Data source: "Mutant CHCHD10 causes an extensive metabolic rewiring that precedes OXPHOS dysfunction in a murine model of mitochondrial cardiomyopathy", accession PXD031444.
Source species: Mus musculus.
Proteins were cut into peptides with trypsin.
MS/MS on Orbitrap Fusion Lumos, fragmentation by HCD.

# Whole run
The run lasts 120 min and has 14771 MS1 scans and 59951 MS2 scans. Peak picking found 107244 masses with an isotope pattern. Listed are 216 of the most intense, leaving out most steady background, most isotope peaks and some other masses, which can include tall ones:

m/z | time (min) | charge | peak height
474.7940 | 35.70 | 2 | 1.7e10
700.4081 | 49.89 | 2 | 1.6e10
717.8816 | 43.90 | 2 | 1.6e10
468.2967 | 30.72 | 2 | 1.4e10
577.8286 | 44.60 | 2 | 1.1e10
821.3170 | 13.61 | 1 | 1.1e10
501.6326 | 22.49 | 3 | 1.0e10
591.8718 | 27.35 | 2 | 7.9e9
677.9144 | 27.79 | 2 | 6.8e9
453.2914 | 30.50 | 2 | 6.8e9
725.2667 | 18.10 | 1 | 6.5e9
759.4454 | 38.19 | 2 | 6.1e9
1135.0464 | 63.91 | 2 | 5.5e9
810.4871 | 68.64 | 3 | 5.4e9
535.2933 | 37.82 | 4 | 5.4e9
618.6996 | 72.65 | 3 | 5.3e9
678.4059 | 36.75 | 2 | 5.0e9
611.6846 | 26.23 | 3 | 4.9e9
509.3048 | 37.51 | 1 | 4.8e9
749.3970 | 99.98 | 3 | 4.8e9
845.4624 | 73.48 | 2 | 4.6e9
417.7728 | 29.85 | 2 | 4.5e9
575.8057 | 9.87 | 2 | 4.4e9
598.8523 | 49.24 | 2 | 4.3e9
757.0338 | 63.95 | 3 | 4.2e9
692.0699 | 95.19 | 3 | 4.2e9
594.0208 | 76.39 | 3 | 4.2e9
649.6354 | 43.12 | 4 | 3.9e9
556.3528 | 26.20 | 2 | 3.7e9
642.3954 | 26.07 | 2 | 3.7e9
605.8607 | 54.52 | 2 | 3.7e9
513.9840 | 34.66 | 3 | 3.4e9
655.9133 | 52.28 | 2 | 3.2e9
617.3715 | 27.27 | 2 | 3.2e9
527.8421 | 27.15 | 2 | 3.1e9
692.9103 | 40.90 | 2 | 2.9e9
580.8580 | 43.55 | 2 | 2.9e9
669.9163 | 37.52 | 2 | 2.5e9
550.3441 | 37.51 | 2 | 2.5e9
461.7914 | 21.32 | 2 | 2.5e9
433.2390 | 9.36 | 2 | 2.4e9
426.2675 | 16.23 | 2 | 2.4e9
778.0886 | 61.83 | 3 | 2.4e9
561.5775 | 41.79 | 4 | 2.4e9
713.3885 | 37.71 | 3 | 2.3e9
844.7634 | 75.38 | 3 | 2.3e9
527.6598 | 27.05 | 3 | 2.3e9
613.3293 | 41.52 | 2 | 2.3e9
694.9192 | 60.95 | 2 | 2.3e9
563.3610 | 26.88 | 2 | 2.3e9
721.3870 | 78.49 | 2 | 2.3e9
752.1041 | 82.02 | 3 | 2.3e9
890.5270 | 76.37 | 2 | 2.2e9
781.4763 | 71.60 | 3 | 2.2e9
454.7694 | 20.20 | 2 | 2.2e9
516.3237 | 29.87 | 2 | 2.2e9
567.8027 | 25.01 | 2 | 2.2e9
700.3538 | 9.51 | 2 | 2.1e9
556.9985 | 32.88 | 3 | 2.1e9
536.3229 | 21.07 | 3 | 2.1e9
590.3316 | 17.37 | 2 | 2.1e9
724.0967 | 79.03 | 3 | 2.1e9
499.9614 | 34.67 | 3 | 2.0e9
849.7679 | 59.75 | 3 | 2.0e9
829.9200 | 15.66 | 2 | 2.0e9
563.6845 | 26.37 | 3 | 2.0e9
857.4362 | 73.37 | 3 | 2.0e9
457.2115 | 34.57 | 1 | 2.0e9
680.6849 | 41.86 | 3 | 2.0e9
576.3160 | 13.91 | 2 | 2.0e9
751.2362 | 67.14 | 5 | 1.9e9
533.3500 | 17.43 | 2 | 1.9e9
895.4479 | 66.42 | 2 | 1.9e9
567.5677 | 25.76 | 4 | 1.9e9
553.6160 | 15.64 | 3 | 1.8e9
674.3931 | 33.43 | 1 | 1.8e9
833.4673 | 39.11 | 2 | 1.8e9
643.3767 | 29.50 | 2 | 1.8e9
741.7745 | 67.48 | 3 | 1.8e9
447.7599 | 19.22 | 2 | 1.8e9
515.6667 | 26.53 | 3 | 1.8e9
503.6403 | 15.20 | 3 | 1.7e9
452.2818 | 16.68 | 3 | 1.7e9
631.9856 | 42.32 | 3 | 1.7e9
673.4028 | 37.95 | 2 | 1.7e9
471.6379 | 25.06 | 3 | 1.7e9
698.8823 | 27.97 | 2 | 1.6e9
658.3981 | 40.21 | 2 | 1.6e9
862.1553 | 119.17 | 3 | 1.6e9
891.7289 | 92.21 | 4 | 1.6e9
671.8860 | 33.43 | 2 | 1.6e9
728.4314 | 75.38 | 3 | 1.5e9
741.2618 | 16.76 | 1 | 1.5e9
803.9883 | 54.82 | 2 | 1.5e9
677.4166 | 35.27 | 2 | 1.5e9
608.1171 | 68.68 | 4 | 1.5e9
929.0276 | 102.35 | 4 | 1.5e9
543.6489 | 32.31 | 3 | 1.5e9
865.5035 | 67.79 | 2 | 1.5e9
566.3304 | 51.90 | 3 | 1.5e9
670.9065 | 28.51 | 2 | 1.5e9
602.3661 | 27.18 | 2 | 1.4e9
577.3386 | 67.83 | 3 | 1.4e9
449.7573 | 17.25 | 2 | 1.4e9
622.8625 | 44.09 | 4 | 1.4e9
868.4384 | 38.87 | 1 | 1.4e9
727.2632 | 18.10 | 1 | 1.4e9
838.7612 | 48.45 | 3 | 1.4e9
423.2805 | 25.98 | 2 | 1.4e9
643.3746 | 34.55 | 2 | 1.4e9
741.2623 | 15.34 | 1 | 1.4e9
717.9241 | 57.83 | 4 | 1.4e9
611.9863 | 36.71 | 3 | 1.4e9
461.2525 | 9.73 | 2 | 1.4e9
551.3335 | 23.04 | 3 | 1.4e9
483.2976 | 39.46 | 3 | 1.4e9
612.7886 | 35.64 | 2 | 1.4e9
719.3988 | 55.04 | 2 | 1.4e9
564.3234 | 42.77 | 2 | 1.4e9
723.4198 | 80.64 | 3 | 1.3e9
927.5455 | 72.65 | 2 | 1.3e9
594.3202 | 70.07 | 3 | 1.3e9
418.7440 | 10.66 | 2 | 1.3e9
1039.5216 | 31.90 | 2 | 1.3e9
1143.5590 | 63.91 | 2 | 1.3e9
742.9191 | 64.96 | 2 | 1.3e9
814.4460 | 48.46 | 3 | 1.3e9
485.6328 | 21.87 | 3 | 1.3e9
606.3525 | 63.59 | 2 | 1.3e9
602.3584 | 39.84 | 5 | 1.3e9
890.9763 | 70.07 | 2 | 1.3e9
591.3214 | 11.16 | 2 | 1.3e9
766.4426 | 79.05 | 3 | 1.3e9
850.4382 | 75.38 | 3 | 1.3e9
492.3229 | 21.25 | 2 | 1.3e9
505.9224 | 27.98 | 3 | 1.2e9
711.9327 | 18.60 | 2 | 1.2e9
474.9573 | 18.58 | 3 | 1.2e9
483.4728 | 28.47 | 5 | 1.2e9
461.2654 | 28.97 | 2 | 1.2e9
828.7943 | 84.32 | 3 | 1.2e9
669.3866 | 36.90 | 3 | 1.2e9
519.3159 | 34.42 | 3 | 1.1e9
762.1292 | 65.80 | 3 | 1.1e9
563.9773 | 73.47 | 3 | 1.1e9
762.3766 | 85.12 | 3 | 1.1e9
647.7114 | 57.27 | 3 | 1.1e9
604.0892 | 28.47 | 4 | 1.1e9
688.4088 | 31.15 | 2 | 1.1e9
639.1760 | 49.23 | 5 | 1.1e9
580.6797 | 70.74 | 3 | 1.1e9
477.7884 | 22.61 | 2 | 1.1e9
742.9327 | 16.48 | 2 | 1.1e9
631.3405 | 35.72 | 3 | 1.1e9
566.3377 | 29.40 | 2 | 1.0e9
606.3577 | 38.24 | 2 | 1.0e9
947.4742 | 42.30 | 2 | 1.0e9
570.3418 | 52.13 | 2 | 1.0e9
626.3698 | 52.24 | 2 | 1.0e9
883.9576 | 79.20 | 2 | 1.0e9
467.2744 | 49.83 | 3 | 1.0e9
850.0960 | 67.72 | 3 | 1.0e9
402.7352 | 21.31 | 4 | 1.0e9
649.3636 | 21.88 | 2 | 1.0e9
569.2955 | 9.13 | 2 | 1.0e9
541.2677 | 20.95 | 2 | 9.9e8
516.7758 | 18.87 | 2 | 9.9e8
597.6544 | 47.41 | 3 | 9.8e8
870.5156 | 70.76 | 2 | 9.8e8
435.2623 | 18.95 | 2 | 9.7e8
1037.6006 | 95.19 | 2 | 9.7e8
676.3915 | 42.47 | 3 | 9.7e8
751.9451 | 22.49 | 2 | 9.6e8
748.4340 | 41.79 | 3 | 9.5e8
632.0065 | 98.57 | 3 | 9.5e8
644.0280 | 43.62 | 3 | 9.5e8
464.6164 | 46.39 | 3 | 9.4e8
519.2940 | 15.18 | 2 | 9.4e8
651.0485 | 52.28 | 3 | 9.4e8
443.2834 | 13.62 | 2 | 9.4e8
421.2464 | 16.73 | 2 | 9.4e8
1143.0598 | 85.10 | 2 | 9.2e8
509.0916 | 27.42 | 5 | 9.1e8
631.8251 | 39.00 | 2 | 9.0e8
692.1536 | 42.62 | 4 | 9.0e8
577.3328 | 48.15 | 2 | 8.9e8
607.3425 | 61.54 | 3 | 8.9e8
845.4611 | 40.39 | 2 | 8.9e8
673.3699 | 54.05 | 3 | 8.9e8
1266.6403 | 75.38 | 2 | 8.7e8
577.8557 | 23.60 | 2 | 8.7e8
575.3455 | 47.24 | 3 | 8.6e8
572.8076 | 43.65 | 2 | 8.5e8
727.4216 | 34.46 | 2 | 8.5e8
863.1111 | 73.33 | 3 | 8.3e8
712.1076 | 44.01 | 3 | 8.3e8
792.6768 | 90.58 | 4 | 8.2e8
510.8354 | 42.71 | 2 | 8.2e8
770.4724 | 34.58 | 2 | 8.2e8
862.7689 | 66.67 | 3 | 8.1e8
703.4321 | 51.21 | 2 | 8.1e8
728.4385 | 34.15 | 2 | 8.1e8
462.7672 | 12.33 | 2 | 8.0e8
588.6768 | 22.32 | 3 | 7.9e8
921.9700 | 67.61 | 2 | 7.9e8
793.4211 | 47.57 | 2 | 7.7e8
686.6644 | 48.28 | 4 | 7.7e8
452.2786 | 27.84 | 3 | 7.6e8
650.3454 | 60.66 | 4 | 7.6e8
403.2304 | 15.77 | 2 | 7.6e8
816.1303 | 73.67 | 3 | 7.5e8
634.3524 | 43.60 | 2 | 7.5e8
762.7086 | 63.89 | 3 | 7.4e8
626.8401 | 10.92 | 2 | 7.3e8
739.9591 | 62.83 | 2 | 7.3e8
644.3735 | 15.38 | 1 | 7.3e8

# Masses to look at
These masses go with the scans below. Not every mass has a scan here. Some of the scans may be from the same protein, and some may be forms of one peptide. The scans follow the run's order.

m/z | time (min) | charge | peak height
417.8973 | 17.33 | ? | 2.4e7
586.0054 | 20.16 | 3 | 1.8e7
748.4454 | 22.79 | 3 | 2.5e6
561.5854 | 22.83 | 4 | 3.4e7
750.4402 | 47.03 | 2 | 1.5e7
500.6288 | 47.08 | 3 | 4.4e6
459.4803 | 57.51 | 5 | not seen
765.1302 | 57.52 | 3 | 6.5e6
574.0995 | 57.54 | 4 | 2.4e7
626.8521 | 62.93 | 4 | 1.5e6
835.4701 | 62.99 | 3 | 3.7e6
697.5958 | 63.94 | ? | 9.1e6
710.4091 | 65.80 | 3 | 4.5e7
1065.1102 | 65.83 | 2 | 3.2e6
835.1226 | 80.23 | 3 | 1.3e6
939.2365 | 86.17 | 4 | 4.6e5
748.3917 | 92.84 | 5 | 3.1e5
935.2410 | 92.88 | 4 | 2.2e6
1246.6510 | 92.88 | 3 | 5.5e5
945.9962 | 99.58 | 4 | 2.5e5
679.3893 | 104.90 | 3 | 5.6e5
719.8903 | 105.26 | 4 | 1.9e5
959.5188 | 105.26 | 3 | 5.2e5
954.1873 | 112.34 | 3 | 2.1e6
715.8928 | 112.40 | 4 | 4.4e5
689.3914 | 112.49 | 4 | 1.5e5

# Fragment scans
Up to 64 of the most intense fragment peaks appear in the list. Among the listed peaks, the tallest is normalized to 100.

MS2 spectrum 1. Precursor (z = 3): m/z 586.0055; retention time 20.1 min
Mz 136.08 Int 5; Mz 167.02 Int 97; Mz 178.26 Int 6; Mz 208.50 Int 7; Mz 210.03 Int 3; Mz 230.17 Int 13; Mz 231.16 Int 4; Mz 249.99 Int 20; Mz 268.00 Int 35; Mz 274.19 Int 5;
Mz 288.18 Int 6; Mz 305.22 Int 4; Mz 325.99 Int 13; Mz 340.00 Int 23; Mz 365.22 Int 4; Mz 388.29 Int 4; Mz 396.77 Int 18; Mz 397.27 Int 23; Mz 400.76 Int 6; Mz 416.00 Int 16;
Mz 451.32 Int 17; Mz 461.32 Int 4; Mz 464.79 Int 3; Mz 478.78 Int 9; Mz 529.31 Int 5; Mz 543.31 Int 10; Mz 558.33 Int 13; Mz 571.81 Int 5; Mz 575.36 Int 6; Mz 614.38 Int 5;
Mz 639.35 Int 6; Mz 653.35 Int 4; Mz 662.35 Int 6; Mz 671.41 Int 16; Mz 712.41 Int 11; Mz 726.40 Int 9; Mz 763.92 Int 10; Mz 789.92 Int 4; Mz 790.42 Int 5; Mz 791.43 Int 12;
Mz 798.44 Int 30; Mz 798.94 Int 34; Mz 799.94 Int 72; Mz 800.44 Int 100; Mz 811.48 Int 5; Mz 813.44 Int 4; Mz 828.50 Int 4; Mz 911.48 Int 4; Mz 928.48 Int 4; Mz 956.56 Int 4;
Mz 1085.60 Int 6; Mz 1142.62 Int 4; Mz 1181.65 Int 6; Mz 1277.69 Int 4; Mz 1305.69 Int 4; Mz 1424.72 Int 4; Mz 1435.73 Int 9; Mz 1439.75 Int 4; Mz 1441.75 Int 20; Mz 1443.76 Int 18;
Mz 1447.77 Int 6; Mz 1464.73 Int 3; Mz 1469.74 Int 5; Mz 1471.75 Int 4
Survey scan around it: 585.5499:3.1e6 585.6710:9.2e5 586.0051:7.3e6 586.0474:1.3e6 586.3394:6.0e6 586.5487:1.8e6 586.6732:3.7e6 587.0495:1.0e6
Annotation:
y1+	451.32
y2+	614.38
y3+	671.41
y4+	800.44
y8+	1181.65
b1+	461.32
b1++	231.16
b2+	575.36
b2++	288.18
b4++	365.22
b5+	828.50
b6+	956.56
b6++	478.78
b7+	1085.60
b7++	543.31
b8+	1142.62
b8++	571.81
b9+	1305.69
b9++	653.35
y5-NH3+	911.48
y9-H2O+	1277.69
b2-NH3+	558.33
b4-NH3+	712.41
b5-NH3+	811.48
imm(Y)	136.08
whole tag	305.22
Putative peptide: (tmtpro)-RNPGVQEGYK(tmtpro)
Chance of being right: 99%
Protein: Bifunctional phosphoribosylaminoimidazole carboxylase/phosphoribosylaminoimidazole succinocarboxamide synthetase (Paics, Q9DCL9)

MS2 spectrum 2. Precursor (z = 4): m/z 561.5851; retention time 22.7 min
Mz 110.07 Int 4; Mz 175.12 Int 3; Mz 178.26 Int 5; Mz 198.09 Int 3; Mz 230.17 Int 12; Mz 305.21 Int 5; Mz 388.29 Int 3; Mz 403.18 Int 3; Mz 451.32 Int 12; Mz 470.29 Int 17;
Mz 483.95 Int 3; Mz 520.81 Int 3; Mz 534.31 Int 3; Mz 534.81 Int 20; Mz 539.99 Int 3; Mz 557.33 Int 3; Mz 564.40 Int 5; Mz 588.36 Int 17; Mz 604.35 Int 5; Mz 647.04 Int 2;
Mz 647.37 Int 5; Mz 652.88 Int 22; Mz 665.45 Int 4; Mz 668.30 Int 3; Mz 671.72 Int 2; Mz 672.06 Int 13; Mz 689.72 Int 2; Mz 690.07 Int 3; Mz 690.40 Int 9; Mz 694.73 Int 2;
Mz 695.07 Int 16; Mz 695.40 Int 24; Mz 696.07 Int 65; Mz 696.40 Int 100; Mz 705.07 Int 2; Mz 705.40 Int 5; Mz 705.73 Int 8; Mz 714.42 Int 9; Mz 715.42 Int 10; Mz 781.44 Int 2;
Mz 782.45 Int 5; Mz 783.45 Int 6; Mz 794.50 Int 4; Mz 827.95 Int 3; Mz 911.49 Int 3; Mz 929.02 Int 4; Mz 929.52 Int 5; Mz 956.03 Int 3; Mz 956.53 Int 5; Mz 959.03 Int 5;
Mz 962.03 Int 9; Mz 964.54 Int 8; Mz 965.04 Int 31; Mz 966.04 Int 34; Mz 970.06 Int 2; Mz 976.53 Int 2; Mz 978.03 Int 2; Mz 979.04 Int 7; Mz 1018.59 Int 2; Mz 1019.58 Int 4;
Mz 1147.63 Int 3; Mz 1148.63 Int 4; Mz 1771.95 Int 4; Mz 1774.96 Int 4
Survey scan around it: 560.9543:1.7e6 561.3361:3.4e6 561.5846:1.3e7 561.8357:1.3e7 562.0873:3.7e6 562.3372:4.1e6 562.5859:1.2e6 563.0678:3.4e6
Annotation:
y1+	451.32
y2+	564.40
y3+	665.45
y4+	794.50
y7++	588.36
y8++	652.88
b3++	470.29
b4++	534.81
b6++	647.37
b7+++	483.95
precursor-NH3++++	557.33
whole tag	305.21
Putative peptide: (tmtpro)-SK(tmtpro)DEPQRETLK(tmtpro)
Chance of being right: 99%
Protein: CD9 antigen (Cd9, P40240)

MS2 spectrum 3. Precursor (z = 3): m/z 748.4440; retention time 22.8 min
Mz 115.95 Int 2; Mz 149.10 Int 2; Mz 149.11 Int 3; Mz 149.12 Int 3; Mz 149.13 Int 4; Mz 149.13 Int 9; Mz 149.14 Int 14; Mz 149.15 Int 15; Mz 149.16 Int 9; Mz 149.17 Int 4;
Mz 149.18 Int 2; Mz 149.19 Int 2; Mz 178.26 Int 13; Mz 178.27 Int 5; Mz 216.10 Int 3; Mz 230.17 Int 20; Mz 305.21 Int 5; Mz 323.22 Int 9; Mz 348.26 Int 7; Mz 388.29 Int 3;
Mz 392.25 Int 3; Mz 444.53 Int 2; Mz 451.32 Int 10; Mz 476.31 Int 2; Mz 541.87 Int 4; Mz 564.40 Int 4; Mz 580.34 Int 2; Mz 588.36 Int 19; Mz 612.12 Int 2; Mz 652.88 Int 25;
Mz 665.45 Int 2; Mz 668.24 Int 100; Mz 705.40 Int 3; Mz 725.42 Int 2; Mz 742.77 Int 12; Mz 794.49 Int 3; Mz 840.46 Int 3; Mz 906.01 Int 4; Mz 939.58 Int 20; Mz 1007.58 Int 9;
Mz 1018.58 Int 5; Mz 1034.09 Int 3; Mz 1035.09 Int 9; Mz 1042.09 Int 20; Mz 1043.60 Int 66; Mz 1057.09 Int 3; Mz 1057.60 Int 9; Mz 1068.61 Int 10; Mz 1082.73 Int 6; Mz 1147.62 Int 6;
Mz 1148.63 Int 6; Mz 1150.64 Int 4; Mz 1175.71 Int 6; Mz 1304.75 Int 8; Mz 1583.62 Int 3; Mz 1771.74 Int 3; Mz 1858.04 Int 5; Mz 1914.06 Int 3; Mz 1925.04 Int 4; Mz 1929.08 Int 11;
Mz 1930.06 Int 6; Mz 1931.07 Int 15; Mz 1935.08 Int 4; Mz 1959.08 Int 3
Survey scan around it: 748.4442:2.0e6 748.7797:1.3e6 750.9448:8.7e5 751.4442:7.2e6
Same neutral mass as scan 2, at another charge and at about the same time. The peaks in common include scan 2's y1+, y2+, y3+, y4+, y7++ and y8++.
Annotation:
y1+	451.32
y2+	564.40
y3+	665.45
y4+	794.49
y7+	1175.71
y7++	588.36
y8+	1304.75
y8++	652.88
b1+	392.25
b3+	939.58
b4+	1068.61
b7++	725.42
b9++	840.46
precursor-NH3+++	742.77
whole tag	305.21
Putative peptide: (tmtpro)-SK(tmtpro)DEPQRETLK(tmtpro)
Chance of being right: 99%
Protein: CD9 antigen (Cd9, P40240)

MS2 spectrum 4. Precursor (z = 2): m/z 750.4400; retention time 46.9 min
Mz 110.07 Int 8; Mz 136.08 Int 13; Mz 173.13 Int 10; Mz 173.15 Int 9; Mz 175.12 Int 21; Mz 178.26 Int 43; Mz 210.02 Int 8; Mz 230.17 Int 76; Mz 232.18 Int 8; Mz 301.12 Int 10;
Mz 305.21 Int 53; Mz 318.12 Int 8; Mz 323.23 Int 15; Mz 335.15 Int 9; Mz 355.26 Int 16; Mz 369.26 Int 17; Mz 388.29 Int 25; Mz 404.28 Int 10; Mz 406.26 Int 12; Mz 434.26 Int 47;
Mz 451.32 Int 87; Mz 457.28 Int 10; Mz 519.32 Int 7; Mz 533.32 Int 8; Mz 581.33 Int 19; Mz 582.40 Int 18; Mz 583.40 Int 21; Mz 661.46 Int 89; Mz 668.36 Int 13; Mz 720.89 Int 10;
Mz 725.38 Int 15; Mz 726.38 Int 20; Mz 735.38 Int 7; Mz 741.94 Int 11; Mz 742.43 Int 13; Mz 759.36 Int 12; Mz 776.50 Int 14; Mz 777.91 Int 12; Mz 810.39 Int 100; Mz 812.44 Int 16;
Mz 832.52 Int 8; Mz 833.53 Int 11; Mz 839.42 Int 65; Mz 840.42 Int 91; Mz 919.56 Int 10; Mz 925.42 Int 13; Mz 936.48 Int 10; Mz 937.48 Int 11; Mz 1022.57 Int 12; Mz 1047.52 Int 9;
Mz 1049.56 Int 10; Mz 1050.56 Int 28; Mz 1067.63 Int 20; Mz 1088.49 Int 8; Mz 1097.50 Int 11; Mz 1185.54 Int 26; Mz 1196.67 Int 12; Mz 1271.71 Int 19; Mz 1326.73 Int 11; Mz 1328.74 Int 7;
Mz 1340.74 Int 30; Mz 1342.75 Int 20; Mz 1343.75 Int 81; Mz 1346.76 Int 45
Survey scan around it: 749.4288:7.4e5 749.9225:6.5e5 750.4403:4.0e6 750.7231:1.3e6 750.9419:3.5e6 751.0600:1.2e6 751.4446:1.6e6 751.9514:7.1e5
Annotation:
y1+	451.32
y3+	661.46
y5+	832.52
y6+	919.56
b1+	434.26
b2+	581.33
b3+	668.36
b4+	725.38
b5+	839.42
b6+	936.48
b7+	1049.56
a1+	406.26
whole tag	305.21
b6+ isotope	937.48
Putative peptide: (tmtpro)-EFSGNPIK(tmtpro)
Chance of being right: 99%
Protein: RNA-binding protein FUS (Fus, P56959)

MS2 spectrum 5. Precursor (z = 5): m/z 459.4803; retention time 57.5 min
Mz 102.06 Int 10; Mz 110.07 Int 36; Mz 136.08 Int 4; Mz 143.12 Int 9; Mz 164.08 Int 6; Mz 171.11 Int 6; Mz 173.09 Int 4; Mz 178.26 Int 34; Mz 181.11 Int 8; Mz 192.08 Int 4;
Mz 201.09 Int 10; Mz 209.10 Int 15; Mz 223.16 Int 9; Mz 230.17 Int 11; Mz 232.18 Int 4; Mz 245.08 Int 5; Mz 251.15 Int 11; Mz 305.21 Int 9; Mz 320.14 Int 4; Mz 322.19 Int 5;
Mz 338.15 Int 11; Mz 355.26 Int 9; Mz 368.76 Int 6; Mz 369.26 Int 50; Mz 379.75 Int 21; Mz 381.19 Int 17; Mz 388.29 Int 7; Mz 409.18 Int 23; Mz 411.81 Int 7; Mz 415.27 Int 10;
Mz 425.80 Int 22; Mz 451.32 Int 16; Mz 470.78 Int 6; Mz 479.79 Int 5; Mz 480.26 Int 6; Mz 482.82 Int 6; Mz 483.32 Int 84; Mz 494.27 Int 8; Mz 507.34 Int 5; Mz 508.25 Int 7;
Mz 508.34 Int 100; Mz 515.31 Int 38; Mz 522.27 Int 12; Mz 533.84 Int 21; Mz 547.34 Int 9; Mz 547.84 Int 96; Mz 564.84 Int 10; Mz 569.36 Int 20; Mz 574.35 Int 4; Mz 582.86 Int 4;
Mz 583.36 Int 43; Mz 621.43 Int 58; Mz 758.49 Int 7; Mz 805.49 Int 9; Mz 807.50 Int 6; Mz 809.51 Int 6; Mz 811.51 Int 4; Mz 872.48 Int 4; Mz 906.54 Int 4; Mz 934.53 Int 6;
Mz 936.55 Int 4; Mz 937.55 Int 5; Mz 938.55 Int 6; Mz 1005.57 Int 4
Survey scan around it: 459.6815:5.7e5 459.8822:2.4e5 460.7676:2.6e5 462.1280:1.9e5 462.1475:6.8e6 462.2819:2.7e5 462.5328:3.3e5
Annotation:
y1+	451.32
y2+	508.34
y3+	621.43
y4+	758.49
y4++	379.75
y5++	415.27
y6++	479.79
y7++	515.31
y8++	564.84
b1++	369.26
b2++	425.80
b3++	483.32
b4++	547.84
b5++	583.36
y6-H2O++	470.78
b5-H2O++	574.35
internal AV-CO	143.12
internal AV	171.11
internal EA-CO	173.09
internal AH-CO	181.11
internal EA	201.09
internal AH	209.10
internal HL-CO	223.16
internal DE	245.08
internal HL	251.15
internal EAH-H2O	320.14
internal AHL	322.19
internal EAH	338.15
internal AEAH	409.18
imm(E)	102.06
imm(H)	110.07
whole tag	305.21
Putative peptide: (tmtpro)-K(tmtpro)LDEAVAEAHLGK(tmtpro)
Chance of being right: 99%
Protein: Adenosylhomocysteinase (Ahcy, P50247)

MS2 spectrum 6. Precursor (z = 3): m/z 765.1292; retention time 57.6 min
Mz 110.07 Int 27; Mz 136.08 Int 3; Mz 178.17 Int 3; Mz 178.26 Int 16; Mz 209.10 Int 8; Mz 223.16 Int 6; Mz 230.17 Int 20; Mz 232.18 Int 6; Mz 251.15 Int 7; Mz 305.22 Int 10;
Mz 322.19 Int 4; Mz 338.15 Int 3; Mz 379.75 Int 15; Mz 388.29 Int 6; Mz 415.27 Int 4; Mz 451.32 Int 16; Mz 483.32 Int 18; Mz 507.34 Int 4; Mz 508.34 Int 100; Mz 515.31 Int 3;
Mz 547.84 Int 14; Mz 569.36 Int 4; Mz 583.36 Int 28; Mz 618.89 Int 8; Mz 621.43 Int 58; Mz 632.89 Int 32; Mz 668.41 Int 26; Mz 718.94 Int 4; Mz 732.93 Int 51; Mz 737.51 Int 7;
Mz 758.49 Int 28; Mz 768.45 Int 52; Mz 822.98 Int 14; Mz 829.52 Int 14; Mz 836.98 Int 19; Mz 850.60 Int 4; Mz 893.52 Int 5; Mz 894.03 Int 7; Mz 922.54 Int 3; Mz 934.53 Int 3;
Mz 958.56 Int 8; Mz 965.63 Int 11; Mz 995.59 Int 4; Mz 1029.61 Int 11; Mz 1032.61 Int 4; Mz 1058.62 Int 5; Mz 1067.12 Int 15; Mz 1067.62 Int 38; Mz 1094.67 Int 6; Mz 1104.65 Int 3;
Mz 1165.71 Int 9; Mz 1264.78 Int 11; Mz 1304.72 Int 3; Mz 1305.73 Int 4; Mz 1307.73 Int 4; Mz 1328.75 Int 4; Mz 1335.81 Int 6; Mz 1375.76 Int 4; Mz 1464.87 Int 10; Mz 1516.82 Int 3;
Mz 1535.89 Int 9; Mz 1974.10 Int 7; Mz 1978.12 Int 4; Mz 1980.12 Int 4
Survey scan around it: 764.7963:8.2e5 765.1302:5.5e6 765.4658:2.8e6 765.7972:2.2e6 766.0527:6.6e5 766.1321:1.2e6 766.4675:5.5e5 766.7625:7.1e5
The same neutral mass as scan 5, at another charge and at about the same time. Shared peaks include scan 5's b5++, y1+, y2+, y3+, y4+, y4++, y5++ and y7++.
Annotation:
y1+	451.32
y2+	508.34
y3+	621.43
y4+	758.49
y4++	379.75
y5+	829.52
y5++	415.27
y6+	958.56
y7+	1029.61
y7++	515.31
y10+	1328.75
b1+	737.51
b2+	850.60
b3+	965.63
b3++	483.32
b4+	1094.67
b4++	547.84
b5+	1165.71
b5++	583.36
b6+	1264.78
b6++	632.89
b7+	1335.81
b7++	668.41
b8+	1464.87
b8++	732.93
b9+	1535.89
b9++	768.45
b10++	836.98
b11++	893.52
internal AH	209.10
internal HL-CO	223.16
internal HL	251.15
internal AHL	322.19
internal EAH	338.15
imm(H)	110.07
whole tag	305.22
b11++ isotope	894.03
Putative peptide: (tmtpro)-K(tmtpro)LDEAVAEAHLGK(tmtpro)
Chance of being right: 99%
Protein: Adenosylhomocysteinase (Ahcy, P50247)

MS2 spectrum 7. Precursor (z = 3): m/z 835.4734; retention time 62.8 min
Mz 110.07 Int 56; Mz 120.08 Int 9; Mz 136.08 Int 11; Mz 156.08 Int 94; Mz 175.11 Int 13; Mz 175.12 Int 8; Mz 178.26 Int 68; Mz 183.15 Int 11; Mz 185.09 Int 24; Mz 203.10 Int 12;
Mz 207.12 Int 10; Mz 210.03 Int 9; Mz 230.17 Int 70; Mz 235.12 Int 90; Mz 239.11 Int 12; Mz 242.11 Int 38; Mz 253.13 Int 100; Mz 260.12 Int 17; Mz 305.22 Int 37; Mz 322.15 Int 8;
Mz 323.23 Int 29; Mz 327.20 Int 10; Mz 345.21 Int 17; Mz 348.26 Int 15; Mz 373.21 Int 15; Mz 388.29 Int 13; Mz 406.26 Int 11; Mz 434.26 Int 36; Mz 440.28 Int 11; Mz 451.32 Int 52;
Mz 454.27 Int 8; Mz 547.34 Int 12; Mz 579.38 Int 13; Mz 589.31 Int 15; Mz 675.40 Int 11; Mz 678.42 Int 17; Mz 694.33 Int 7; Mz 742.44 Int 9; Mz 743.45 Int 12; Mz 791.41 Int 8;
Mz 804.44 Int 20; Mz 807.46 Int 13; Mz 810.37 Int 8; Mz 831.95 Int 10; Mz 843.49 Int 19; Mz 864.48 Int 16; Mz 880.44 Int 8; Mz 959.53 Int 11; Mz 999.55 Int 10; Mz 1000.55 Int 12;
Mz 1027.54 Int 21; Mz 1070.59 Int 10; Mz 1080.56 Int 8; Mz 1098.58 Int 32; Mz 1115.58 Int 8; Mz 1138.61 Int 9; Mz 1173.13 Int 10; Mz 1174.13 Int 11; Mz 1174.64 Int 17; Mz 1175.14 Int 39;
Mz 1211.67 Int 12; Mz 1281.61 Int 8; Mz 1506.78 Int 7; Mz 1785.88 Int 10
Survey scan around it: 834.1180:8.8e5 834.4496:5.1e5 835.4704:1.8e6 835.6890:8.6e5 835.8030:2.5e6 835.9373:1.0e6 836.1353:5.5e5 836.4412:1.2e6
Annotation:
y1+	451.32
y2+	579.38
y3+	742.44
y4+	843.49
b1+	434.26
b2+	547.34
b3+	675.40
b4+	804.44
b11++	1027.54
a1+	406.26
imm(F)	120.08
imm(Y)	136.08
whole tag	305.22
Putative peptide: (tmtpro)-ELQEFYK(tmtpro)DTYQK(tmtpro)
Chance of being right: 90%
Protein: CD9 antigen (Cd9, P40240)

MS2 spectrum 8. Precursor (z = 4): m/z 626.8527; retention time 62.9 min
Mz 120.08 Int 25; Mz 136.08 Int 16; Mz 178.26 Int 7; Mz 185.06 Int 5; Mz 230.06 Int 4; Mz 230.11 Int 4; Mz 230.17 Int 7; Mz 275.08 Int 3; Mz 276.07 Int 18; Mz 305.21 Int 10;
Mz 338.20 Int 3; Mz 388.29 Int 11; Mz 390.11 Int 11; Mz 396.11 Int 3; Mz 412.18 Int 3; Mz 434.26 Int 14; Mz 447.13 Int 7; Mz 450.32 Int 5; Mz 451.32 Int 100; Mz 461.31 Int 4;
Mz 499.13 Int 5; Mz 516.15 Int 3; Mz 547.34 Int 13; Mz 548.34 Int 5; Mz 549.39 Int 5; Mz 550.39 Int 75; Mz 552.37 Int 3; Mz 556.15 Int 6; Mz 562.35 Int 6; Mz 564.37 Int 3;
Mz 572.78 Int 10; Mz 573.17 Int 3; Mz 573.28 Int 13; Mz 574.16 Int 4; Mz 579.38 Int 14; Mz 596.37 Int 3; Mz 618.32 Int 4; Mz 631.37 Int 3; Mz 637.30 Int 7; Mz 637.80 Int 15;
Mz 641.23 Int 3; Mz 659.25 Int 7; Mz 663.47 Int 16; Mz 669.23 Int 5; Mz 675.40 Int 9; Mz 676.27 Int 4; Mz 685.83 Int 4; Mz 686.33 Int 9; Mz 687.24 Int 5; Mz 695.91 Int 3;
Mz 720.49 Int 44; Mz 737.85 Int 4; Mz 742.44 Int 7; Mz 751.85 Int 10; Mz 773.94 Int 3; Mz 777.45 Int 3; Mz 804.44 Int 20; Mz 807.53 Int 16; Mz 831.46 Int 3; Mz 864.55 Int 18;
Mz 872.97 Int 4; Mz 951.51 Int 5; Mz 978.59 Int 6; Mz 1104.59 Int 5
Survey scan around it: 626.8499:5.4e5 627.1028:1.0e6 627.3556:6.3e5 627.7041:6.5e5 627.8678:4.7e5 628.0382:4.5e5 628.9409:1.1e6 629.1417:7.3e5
Same neutral mass as scan 7, at another charge and at about the same time. Shared peaks include that scan's b1+, b2+, b3+, b4+, y1+, y2+ and y3+.
Annotation:
y1+	451.32
y2+	579.38
y3+	742.44
y6++	695.91
y7++	777.45
b1+	434.26
b2+	547.34
b3+	675.40
b4+	804.44
b5+	951.51
b7++	773.94
b8++	831.46
y2-NH3+	562.35
b9-H2O++	872.97
imm(F)	120.08
imm(Y)	136.08
whole tag	305.21
Putative peptide: (tmtpro)-ELQEFYK(tmtpro)DTYQK(tmtpro)
Chance of being right: 99%
Protein: CD9 antigen (Cd9, P40240)

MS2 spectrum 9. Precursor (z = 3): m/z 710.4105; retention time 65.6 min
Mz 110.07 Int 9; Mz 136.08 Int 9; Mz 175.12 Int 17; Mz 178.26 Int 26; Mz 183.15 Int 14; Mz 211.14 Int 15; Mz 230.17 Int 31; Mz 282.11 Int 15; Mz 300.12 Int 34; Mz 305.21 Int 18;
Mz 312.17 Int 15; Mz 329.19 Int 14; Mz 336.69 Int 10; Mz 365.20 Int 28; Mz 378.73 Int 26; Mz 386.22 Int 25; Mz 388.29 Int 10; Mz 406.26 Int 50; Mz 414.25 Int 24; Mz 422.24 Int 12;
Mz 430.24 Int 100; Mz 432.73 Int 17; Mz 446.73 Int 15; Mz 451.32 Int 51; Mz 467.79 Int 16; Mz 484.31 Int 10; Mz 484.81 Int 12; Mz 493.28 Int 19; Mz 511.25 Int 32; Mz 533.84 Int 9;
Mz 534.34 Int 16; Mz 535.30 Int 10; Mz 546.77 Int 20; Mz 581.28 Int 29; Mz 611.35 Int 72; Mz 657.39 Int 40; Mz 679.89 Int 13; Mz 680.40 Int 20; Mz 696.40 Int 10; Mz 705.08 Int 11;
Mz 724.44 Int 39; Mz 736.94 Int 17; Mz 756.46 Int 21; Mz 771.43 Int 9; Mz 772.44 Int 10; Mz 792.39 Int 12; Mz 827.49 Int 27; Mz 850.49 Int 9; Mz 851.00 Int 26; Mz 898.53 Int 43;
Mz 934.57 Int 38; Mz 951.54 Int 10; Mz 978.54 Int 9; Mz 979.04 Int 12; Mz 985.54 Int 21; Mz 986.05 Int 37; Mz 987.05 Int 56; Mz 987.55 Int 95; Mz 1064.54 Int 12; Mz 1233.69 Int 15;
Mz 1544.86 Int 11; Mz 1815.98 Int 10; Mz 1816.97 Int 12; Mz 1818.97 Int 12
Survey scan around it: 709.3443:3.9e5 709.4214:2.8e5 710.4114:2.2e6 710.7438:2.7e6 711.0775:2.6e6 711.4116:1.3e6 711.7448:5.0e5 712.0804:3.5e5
Annotation:
y1+	175.12
y3+	329.19
y4+	430.24
y7+	771.43
b1+	406.26
b3++	484.31
b4++	533.84
b6++	679.89
b9++	850.49
y3-NH3+	312.17
imm(Y)	136.08
whole tag	305.21
b3++ isotope	484.81
b6++ isotope	680.40
Putative peptide: (tmtpro)-TK(tmtpro)EVYELLDTPGR
Chance of being right: 98%
Protein: Bifunctional phosphoribosylaminoimidazole carboxylase/phosphoribosylaminoimidazole succinocarboxamide synthetase (Paics, Q9DCL9)
Apparently also in the isolation window: (tmtpro)-TPPGVAAPSDPLLC(cam)K(tmtpro)/3 at m/z 711.07, with y1+ 451.32, y2+ 611.35, b4+ 657.39, y3+ 724.44, b5+ 756.46, b6+ 827.49, b7+ 898.53, y5+ 934.57, y8+ 1233.69

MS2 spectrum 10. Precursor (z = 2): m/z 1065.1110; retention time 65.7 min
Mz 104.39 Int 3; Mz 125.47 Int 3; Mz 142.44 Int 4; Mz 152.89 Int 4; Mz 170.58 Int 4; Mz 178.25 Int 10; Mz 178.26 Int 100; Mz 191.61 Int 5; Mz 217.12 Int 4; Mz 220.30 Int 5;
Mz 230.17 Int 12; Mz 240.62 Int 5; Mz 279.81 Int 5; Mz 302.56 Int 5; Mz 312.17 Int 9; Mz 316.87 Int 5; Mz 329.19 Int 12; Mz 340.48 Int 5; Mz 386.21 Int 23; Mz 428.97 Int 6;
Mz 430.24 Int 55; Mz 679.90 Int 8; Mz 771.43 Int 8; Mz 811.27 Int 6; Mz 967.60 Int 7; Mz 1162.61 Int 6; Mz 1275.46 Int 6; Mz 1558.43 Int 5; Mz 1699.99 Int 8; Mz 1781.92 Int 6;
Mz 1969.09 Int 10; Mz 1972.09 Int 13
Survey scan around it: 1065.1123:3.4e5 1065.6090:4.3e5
The same neutral mass as scan 9, in a different charge state and at about the same time. The peaks in common include that scan's b6++, y3+, y4+ and y7+.
Annotation:
y3+	329.19
y4+	430.24
y7+	771.43
y7++	386.21
y10+	1162.61
b3+	967.60
b6++	679.90
b9+	1699.99
y3-NH3+	312.17
Putative peptide: (tmtpro)-TK(tmtpro)EVYELLDTPGR
Chance of being right: 90%
Protein: Bifunctional phosphoribosylaminoimidazole carboxylase/phosphoribosylaminoimidazole succinocarboxamide synthetase (Paics, Q9DCL9)

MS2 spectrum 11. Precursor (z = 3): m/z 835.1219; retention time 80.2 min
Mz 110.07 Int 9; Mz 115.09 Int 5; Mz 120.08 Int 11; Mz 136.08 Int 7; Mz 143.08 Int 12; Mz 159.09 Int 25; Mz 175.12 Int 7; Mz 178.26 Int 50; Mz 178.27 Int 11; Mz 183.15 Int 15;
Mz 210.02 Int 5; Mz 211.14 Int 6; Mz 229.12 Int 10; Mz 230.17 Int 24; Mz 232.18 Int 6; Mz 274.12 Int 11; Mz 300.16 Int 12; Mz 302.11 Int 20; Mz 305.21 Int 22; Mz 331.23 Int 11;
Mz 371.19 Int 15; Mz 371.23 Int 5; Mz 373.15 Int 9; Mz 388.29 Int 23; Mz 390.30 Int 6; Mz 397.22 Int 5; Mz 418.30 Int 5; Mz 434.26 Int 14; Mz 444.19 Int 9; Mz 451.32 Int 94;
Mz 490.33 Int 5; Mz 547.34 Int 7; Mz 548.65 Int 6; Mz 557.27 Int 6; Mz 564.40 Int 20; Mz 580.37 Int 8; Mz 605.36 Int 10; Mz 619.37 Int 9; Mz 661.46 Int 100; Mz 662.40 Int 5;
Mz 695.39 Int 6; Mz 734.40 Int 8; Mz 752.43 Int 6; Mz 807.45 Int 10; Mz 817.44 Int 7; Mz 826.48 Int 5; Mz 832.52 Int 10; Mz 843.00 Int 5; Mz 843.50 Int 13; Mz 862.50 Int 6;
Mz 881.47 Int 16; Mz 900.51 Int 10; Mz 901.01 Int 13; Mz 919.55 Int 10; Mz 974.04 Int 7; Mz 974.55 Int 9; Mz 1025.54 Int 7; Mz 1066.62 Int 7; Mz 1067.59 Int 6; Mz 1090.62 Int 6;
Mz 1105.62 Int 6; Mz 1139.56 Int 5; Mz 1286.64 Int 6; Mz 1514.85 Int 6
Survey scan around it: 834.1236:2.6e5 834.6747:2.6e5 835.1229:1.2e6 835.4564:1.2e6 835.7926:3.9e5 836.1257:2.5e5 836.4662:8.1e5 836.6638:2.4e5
Against scan 4, the neutral mass is about 1003.48 Da heavier. The peaks in common include scan 4's y1+, y3+, y5+ and y6+.
Annotation:
y1+	451.32
y2+	564.40
y3+	661.46
y3++	331.23
y5+	832.52
y6+	919.55
y7+	1066.62
y10++	843.00
y11++	900.51
y12++	974.04
b2+	143.08
b4+	371.19
b5+	557.27
a2+	115.09
internal PI-CO	183.15
internal PI	211.14
internal ID	229.12
internal DW-CO	274.12
internal AID	300.16
internal DW	302.11
internal GK(tmtpro)	490.33
internal DGK(tmtpro)	605.36
internal GK(tmtpro)E	619.37
internal DGK(tmtpro)E	734.40
internal FDGK(tmtpro)	752.43
imm(F)	120.08
imm(W)	159.09
whole tag	305.21
y11++ isotope	901.01
y12++ isotope	974.55
Putative peptide: AAIDWFDGK(tmtpro)EFSGNPIK(tmtpro)
Chance of being right: 99%
Protein: RNA-binding protein FUS (Fus, P56959)

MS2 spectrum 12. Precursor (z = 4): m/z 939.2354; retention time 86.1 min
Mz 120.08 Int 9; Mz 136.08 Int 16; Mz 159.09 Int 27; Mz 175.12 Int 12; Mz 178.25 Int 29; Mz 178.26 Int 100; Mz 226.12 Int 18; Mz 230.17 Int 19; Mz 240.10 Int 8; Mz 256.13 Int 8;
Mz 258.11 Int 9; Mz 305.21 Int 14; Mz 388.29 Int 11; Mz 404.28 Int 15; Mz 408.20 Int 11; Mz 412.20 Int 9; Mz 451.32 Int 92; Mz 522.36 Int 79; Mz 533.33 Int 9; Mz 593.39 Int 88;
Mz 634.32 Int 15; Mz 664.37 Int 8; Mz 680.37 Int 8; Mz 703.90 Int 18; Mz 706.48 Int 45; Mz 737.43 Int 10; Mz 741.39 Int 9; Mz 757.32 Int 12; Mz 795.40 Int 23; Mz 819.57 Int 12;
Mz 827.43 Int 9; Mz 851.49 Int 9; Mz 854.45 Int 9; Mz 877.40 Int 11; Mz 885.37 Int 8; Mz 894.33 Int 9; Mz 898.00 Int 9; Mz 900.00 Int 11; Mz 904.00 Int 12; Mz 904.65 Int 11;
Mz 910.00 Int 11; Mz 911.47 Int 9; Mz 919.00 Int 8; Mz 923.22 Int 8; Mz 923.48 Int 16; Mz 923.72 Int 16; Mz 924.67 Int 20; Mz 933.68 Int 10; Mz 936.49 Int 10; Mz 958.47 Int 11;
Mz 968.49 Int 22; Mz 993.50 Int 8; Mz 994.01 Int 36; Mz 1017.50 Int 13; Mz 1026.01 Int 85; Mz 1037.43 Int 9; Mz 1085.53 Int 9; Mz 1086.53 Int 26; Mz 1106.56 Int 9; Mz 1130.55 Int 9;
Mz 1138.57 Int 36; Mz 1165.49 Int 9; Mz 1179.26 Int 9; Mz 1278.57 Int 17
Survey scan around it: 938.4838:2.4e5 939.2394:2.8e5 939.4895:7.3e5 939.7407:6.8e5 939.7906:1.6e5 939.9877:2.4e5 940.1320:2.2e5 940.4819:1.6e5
Annotation:
y1+	451.32
y2+	522.36
y3+	593.39
y4+	706.48
y5+	819.57
b1+	404.28
b2+	533.33
b3+	680.37
b4+	827.43
b6++	703.90
b9++	854.45
b10++	911.47
b11++	968.49
b12++	1026.01
b14++	1138.57
b12-NH3++	1017.50
internal PQ	226.12
internal EQ-H2O	240.10
internal EQ	258.11
internal PQW	412.20
internal PQWSEE	757.32
imm(F)	120.08
imm(W)	159.09
whole tag	305.21
Putative peptide: (tmtpro)-VEM(ox)FFK(tmtpro)DDANNDPQWSEEQLIAAK(tmtpro)
Chance of being right: 99%
Protein: Bifunctional phosphoribosylaminoimidazole carboxylase/phosphoribosylaminoimidazole succinocarboxamide synthetase (Paics, Q9DCL9)

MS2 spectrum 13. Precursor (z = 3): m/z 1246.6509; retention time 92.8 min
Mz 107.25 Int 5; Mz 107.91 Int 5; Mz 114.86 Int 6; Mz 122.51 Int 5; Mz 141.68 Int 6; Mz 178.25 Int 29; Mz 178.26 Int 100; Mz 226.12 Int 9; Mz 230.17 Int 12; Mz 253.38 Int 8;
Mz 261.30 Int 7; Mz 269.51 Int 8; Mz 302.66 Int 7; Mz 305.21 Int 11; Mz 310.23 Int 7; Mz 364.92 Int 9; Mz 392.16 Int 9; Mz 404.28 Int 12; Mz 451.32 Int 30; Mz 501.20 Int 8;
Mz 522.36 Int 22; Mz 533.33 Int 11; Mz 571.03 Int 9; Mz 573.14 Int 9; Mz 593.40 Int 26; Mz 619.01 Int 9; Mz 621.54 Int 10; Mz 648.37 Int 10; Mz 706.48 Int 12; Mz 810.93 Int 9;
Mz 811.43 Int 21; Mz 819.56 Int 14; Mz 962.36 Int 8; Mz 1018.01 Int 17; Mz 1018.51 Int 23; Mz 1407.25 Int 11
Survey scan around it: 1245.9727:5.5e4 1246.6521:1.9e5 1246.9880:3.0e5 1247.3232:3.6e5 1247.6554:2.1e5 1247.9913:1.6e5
Compared with scan 12, the neutral mass is about 15.98 Da lighter. Shared peaks include scan 12's b1+, b2+, y1+, y2+, y3+, y4+ and y5+. Shifted by that mass, divided by the ion's charge: scan 12's b4+ to 811.43, b12++ to 1018.01.
Annotation:
y1+	451.32
y2+	522.36
y3+	593.40
y4+	706.48
y5+	819.56
b1+	404.28
b2+	533.33
b4+	811.43
b8++	810.93
b12++	1018.01
whole tag	305.21
b12++ isotope	1018.51
Putative peptide: (tmtpro)-VEMFFK(tmtpro)DDANNDPQWSEEQLIAAK(tmtpro)
Chance of being right: 90%
Protein: Bifunctional phosphoribosylaminoimidazole carboxylase/phosphoribosylaminoimidazole succinocarboxamide synthetase (Paics, Q9DCL9)

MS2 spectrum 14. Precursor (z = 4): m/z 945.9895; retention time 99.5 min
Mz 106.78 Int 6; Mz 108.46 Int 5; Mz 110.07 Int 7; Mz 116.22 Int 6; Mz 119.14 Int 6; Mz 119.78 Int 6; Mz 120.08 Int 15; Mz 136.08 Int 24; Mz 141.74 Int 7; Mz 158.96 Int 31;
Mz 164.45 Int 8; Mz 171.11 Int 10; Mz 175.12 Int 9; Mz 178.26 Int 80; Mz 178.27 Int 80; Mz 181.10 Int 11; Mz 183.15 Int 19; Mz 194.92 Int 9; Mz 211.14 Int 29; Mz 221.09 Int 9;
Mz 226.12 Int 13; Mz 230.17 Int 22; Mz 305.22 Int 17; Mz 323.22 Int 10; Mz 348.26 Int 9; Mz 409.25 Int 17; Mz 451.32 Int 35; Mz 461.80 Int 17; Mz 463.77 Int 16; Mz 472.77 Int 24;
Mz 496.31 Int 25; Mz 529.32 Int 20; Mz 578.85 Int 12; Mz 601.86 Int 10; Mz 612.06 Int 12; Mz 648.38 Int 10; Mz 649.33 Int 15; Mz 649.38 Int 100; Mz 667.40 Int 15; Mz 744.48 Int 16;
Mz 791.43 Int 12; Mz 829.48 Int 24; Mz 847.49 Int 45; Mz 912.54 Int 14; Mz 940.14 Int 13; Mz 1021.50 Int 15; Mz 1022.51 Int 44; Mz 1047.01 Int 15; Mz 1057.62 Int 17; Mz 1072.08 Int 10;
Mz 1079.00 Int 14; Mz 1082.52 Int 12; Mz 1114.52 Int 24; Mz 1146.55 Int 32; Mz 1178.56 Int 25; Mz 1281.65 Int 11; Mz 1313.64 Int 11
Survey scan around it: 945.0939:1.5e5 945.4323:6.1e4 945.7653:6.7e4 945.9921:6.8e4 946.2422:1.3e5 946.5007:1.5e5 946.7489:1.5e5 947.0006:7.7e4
Annotation:
y1+	175.12
y3+	744.48
y14++	1079.00
y15++	1114.52
y17++	1178.56
b4+	649.38
b6+	847.49
b8+	1057.62
y14-CH4SO++	1047.01
y15-CH4SO++	1082.52
y17-CH4SO++	1146.55
b6-H2O+	829.48
internal PTPL	409.25
imm(H)	110.07
imm(Y)	136.08
whole tag	305.22
Putative peptide: (tmtpro)-SGTVPTPLVVGLGAAC(cam)ELAQQEM(ox)EYDHK(tmtpro)R
Chance of being right: 90%
Protein: Cysteine desulfurase (Nfs1, Q9Z1J3)

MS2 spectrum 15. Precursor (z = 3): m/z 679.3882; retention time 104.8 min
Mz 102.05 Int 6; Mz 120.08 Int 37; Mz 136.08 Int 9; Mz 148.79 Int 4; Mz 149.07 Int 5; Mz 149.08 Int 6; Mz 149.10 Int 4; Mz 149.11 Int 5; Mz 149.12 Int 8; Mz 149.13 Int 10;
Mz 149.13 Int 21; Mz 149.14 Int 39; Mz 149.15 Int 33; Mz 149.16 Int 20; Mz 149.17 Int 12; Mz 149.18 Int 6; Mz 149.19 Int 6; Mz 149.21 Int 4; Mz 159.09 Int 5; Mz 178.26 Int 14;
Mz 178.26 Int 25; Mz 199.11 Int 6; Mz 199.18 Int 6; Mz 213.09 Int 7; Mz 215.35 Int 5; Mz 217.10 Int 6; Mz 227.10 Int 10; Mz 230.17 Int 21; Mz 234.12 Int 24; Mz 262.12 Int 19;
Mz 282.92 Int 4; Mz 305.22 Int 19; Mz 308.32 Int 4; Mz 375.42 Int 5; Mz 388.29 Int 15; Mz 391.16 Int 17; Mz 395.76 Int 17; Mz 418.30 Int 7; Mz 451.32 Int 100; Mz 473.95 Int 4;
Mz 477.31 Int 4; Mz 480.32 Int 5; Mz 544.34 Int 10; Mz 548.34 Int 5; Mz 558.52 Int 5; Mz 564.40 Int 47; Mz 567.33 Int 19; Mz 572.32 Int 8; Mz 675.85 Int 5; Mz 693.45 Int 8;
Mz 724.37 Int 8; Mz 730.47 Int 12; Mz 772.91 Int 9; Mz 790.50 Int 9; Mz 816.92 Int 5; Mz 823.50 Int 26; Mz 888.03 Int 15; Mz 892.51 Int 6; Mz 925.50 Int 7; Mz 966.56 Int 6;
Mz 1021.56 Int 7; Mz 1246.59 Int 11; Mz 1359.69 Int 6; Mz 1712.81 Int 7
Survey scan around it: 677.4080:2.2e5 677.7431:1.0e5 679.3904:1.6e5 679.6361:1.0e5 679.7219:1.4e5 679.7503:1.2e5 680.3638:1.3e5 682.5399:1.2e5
Annotation:
y1+	451.32
y2+	564.40
y10++	730.47
y11++	823.50
y12++	888.03
b2+	262.12
b3+	391.16
b10+	1246.59
b11+	1359.69
a2+	234.12
imm(E)	102.05
imm(F)	120.08
imm(W)	159.09
whole tag	305.22
Putative peptide: NFEWVADRVELLLK(tmtpro)
Chance of being right: 99%
Protein: Bifunctional phosphoribosylaminoimidazole carboxylase/phosphoribosylaminoimidazole succinocarboxamide synthetase (Paics, Q9DCL9)

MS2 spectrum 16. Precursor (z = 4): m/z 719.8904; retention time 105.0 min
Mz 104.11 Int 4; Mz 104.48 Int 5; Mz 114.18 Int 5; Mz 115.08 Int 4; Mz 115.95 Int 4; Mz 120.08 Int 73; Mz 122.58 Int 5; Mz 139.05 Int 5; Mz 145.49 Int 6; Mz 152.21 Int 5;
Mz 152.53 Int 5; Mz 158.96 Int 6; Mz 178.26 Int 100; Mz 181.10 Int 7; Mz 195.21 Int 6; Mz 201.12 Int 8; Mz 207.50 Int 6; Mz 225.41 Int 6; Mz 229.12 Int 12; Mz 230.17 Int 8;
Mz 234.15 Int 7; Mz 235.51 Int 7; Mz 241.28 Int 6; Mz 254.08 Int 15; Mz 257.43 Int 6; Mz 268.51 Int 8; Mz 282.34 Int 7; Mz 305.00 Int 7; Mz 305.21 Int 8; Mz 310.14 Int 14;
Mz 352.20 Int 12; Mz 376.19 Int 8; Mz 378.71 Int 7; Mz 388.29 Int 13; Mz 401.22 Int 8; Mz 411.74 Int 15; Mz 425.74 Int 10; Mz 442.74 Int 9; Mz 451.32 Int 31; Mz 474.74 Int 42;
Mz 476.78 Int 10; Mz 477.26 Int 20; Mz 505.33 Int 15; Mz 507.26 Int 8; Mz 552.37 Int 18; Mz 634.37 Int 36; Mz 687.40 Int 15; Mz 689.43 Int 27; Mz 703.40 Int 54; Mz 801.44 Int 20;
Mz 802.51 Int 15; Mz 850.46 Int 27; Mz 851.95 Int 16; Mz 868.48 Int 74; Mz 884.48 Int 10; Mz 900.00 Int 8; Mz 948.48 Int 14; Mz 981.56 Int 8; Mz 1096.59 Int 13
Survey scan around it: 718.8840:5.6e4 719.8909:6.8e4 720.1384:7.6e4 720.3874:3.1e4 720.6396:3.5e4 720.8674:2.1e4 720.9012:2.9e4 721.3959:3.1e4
Annotation:
y1+	451.32
y2+	552.37
y3+	689.43
y4+	802.51
y13++	851.95
b2+	477.26
b4+	687.40
b5+	801.44
b6+	948.48
b6-CH4SO+	884.48
whole tag	305.21
Putative peptide: (tmtpro)-DGPLNM(ox)ILDDGGDLTNLIHTK(tmtpro)
Chance of being right: 90%
Protein: Adenosylhomocysteinase (Ahcy, P50247)

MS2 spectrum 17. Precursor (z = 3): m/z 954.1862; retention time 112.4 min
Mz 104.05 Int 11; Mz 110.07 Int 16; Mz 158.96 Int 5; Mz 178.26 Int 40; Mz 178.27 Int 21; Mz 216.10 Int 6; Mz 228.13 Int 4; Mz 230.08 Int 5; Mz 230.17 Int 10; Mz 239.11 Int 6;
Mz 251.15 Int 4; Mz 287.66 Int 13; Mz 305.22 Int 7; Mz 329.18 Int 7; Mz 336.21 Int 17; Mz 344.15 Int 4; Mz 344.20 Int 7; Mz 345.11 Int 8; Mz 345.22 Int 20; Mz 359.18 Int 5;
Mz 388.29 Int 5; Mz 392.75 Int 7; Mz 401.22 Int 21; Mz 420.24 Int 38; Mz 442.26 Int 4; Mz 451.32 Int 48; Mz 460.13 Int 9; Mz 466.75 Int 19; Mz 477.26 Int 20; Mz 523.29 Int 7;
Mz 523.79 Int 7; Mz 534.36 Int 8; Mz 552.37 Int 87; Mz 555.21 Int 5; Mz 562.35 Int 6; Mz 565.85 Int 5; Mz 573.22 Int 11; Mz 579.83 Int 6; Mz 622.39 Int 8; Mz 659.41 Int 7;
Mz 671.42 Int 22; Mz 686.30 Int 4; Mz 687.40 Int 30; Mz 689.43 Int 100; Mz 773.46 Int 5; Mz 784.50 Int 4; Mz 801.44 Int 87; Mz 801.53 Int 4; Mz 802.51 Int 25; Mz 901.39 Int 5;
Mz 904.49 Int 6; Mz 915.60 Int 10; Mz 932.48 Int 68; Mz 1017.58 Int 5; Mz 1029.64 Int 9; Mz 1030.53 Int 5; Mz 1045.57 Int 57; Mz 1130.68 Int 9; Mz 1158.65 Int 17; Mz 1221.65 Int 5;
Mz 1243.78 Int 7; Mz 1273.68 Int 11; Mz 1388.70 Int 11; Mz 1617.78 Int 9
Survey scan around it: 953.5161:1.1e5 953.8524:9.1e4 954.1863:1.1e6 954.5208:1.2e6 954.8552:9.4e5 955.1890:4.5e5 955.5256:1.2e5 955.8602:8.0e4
Relative to scan 16, this peptide measures about 16.00 Da lighter. Shared peaks include scan 16's b2+, b4+, b5+, y1+, y2+, y3+ and y4+. Shifted by that mass: scan 16's b6+ to 932.48.
Annotation:
y1+	451.32
y2+	552.37
y3+	689.43
y3++	345.22
y4+	802.51
y5+	915.60
y6+	1029.64
y7+	1130.68
y7++	565.85
y8+	1243.78
y8++	622.39
b1+	420.24
b2+	477.26
b4+	687.40
b5+	801.44
b6+	932.48
b7+	1045.57
b8+	1158.65
b9+	1273.68
b10+	1388.70
b13+	1617.78
y2-H2O+	534.36
y3-H2O+	671.42
y3-H2O++	336.21
y4-H2O+	784.50
y4-H2O++	392.75
a4+	659.41
a6+	904.49
a7+	1017.58
internal TN	216.10
internal LN	228.13
internal DGG	230.08
internal HT	239.11
internal IH	251.15
internal LTN	329.18
internal LDD	344.15
internal DDGG	345.11
internal LNM	359.18
internal LTNL	442.26
imm(M)	104.05
imm(H)	110.07
whole tag	305.22
Putative peptide: (tmtpro)-DGPLNMILDDGGDLTNLIHTK(tmtpro)
Chance of being right: 99%
Protein: Adenosylhomocysteinase (Ahcy, P50247)

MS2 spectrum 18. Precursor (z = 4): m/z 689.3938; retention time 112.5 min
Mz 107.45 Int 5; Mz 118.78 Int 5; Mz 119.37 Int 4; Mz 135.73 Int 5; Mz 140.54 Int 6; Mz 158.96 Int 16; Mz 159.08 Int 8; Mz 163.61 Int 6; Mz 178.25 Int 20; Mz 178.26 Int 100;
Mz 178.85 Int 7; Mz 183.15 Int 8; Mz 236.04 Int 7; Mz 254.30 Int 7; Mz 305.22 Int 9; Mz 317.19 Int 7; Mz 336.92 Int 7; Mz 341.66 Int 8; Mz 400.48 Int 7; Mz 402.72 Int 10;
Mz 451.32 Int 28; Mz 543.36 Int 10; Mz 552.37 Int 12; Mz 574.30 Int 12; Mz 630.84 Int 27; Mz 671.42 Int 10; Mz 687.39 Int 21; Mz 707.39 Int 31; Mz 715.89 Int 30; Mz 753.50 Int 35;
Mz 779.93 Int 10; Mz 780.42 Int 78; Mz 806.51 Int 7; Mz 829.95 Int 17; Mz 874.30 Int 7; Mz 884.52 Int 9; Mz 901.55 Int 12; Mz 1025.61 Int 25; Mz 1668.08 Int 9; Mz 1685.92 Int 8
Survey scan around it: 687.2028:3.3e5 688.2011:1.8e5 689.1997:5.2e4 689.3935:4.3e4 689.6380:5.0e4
Annotation:
y3+	317.19
y5+	543.36
y7+	753.50
y11+	1025.61
b7++	574.30
b8++	630.84
b9++	687.39
b10++	715.89
b11++	780.42
b12++	829.95
internal GT	159.08
whole tag	305.22
Putative peptide: (tmtpro)-GREELEELLGEVAGGGTPLLIAAR
Chance of being right: 90%
Protein: Protein fem-1 homolog A-A (Fem1aa, Q9Z2G1) (or a close relative)

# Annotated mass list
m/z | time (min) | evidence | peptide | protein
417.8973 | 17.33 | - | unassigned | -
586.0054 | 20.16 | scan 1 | (tmtpro)-RNPGVQEGYK(tmtpro) | Paics
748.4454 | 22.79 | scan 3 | (tmtpro)-SK(tmtpro)DEPQRETLK(tmtpro) | Cd9
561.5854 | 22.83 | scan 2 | (tmtpro)-SK(tmtpro)DEPQRETLK(tmtpro) | Cd9
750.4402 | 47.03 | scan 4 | (tmtpro)-EFSGNPIK(tmtpro) | Fus
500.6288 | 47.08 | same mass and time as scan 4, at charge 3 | (tmtpro)-EFSGNPIK(tmtpro) | Fus
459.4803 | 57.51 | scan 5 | (tmtpro)-K(tmtpro)LDEAVAEAHLGK(tmtpro) | Ahcy
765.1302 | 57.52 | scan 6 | (tmtpro)-K(tmtpro)LDEAVAEAHLGK(tmtpro) | Ahcy
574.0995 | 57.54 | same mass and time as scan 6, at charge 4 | (tmtpro)-K(tmtpro)LDEAVAEAHLGK(tmtpro) | Ahcy
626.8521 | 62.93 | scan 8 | (tmtpro)-ELQEFYK(tmtpro)DTYQK(tmtpro) | Cd9
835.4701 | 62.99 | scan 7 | (tmtpro)-ELQEFYK(tmtpro)DTYQK(tmtpro) | Cd9
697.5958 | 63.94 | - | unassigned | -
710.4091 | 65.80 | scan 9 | (tmtpro)-TK(tmtpro)EVYELLDTPGR | Paics
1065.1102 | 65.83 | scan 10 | (tmtpro)-TK(tmtpro)EVYELLDTPGR | Paics
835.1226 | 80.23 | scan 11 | AAIDWFDGK(tmtpro)EFSGNPIK(tmtpro) | Fus
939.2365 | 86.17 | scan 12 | (tmtpro)-VEM(ox)FFK(tmtpro)DDANNDPQWSEEQLIAAK(tmtpro) | Paics
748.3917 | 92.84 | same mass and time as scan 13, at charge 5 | (tmtpro)-VEMFFK(tmtpro)DDANNDPQWSEEQLIAAK(tmtpro) | Paics
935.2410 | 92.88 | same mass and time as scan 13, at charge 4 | (tmtpro)-VEMFFK(tmtpro)DDANNDPQWSEEQLIAAK(tmtpro) | Paics
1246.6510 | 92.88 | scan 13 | (tmtpro)-VEMFFK(tmtpro)DDANNDPQWSEEQLIAAK(tmtpro) | Paics
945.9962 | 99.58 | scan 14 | (tmtpro)-SGTVPTPLVVGLGAAC(cam)ELAQQEM(ox)EYDHK(tmtpro)R | Nfs1
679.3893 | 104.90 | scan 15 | NFEWVADRVELLLK(tmtpro) | Paics
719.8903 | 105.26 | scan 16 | (tmtpro)-DGPLNM(ox)ILDDGGDLTNLIHTK(tmtpro) | Ahcy
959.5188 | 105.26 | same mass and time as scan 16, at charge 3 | (tmtpro)-DGPLNM(ox)ILDDGGDLTNLIHTK(tmtpro) | Ahcy
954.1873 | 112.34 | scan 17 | (tmtpro)-DGPLNMILDDGGDLTNLIHTK(tmtpro) | Ahcy
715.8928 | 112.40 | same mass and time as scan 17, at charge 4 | (tmtpro)-DGPLNMILDDGGDLTNLIHTK(tmtpro) | Ahcy
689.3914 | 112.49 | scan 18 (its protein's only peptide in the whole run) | (tmtpro)-GREELEELLGEVAGGGTPLLIAAR | Fem1aa (or a close relative) (rests on one peptide)

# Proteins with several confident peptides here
- Scans 1, 9, 10, 12, 13 and 15: 4 peptides of Bifunctional phosphoribosylaminoimidazole carboxylase/phosphoribosylaminoimidazole succinocarboxamide synthetase (Paics, Q9DCL9). These scans cover residues 18-30, 111-120, 126-149 and 248-261 of its 425 residues.
- Scans 2, 3, 7 and 8: 2 peptides of CD9 antigen (Cd9, P40240). These scans cover residues 118-129 and 132-142 of its 226 residues.
- Scans 4 and 11: 2 peptides of RNA-binding protein FUS (Fus, P56959). These scans cover residues 342-358 of its 518 residues.
- Scans 5, 6, 16 and 17: 2 peptides of Adenosylhomocysteinase (Ahcy, P50247). These scans cover residues 122-142 and 389-401 of its 432 residues.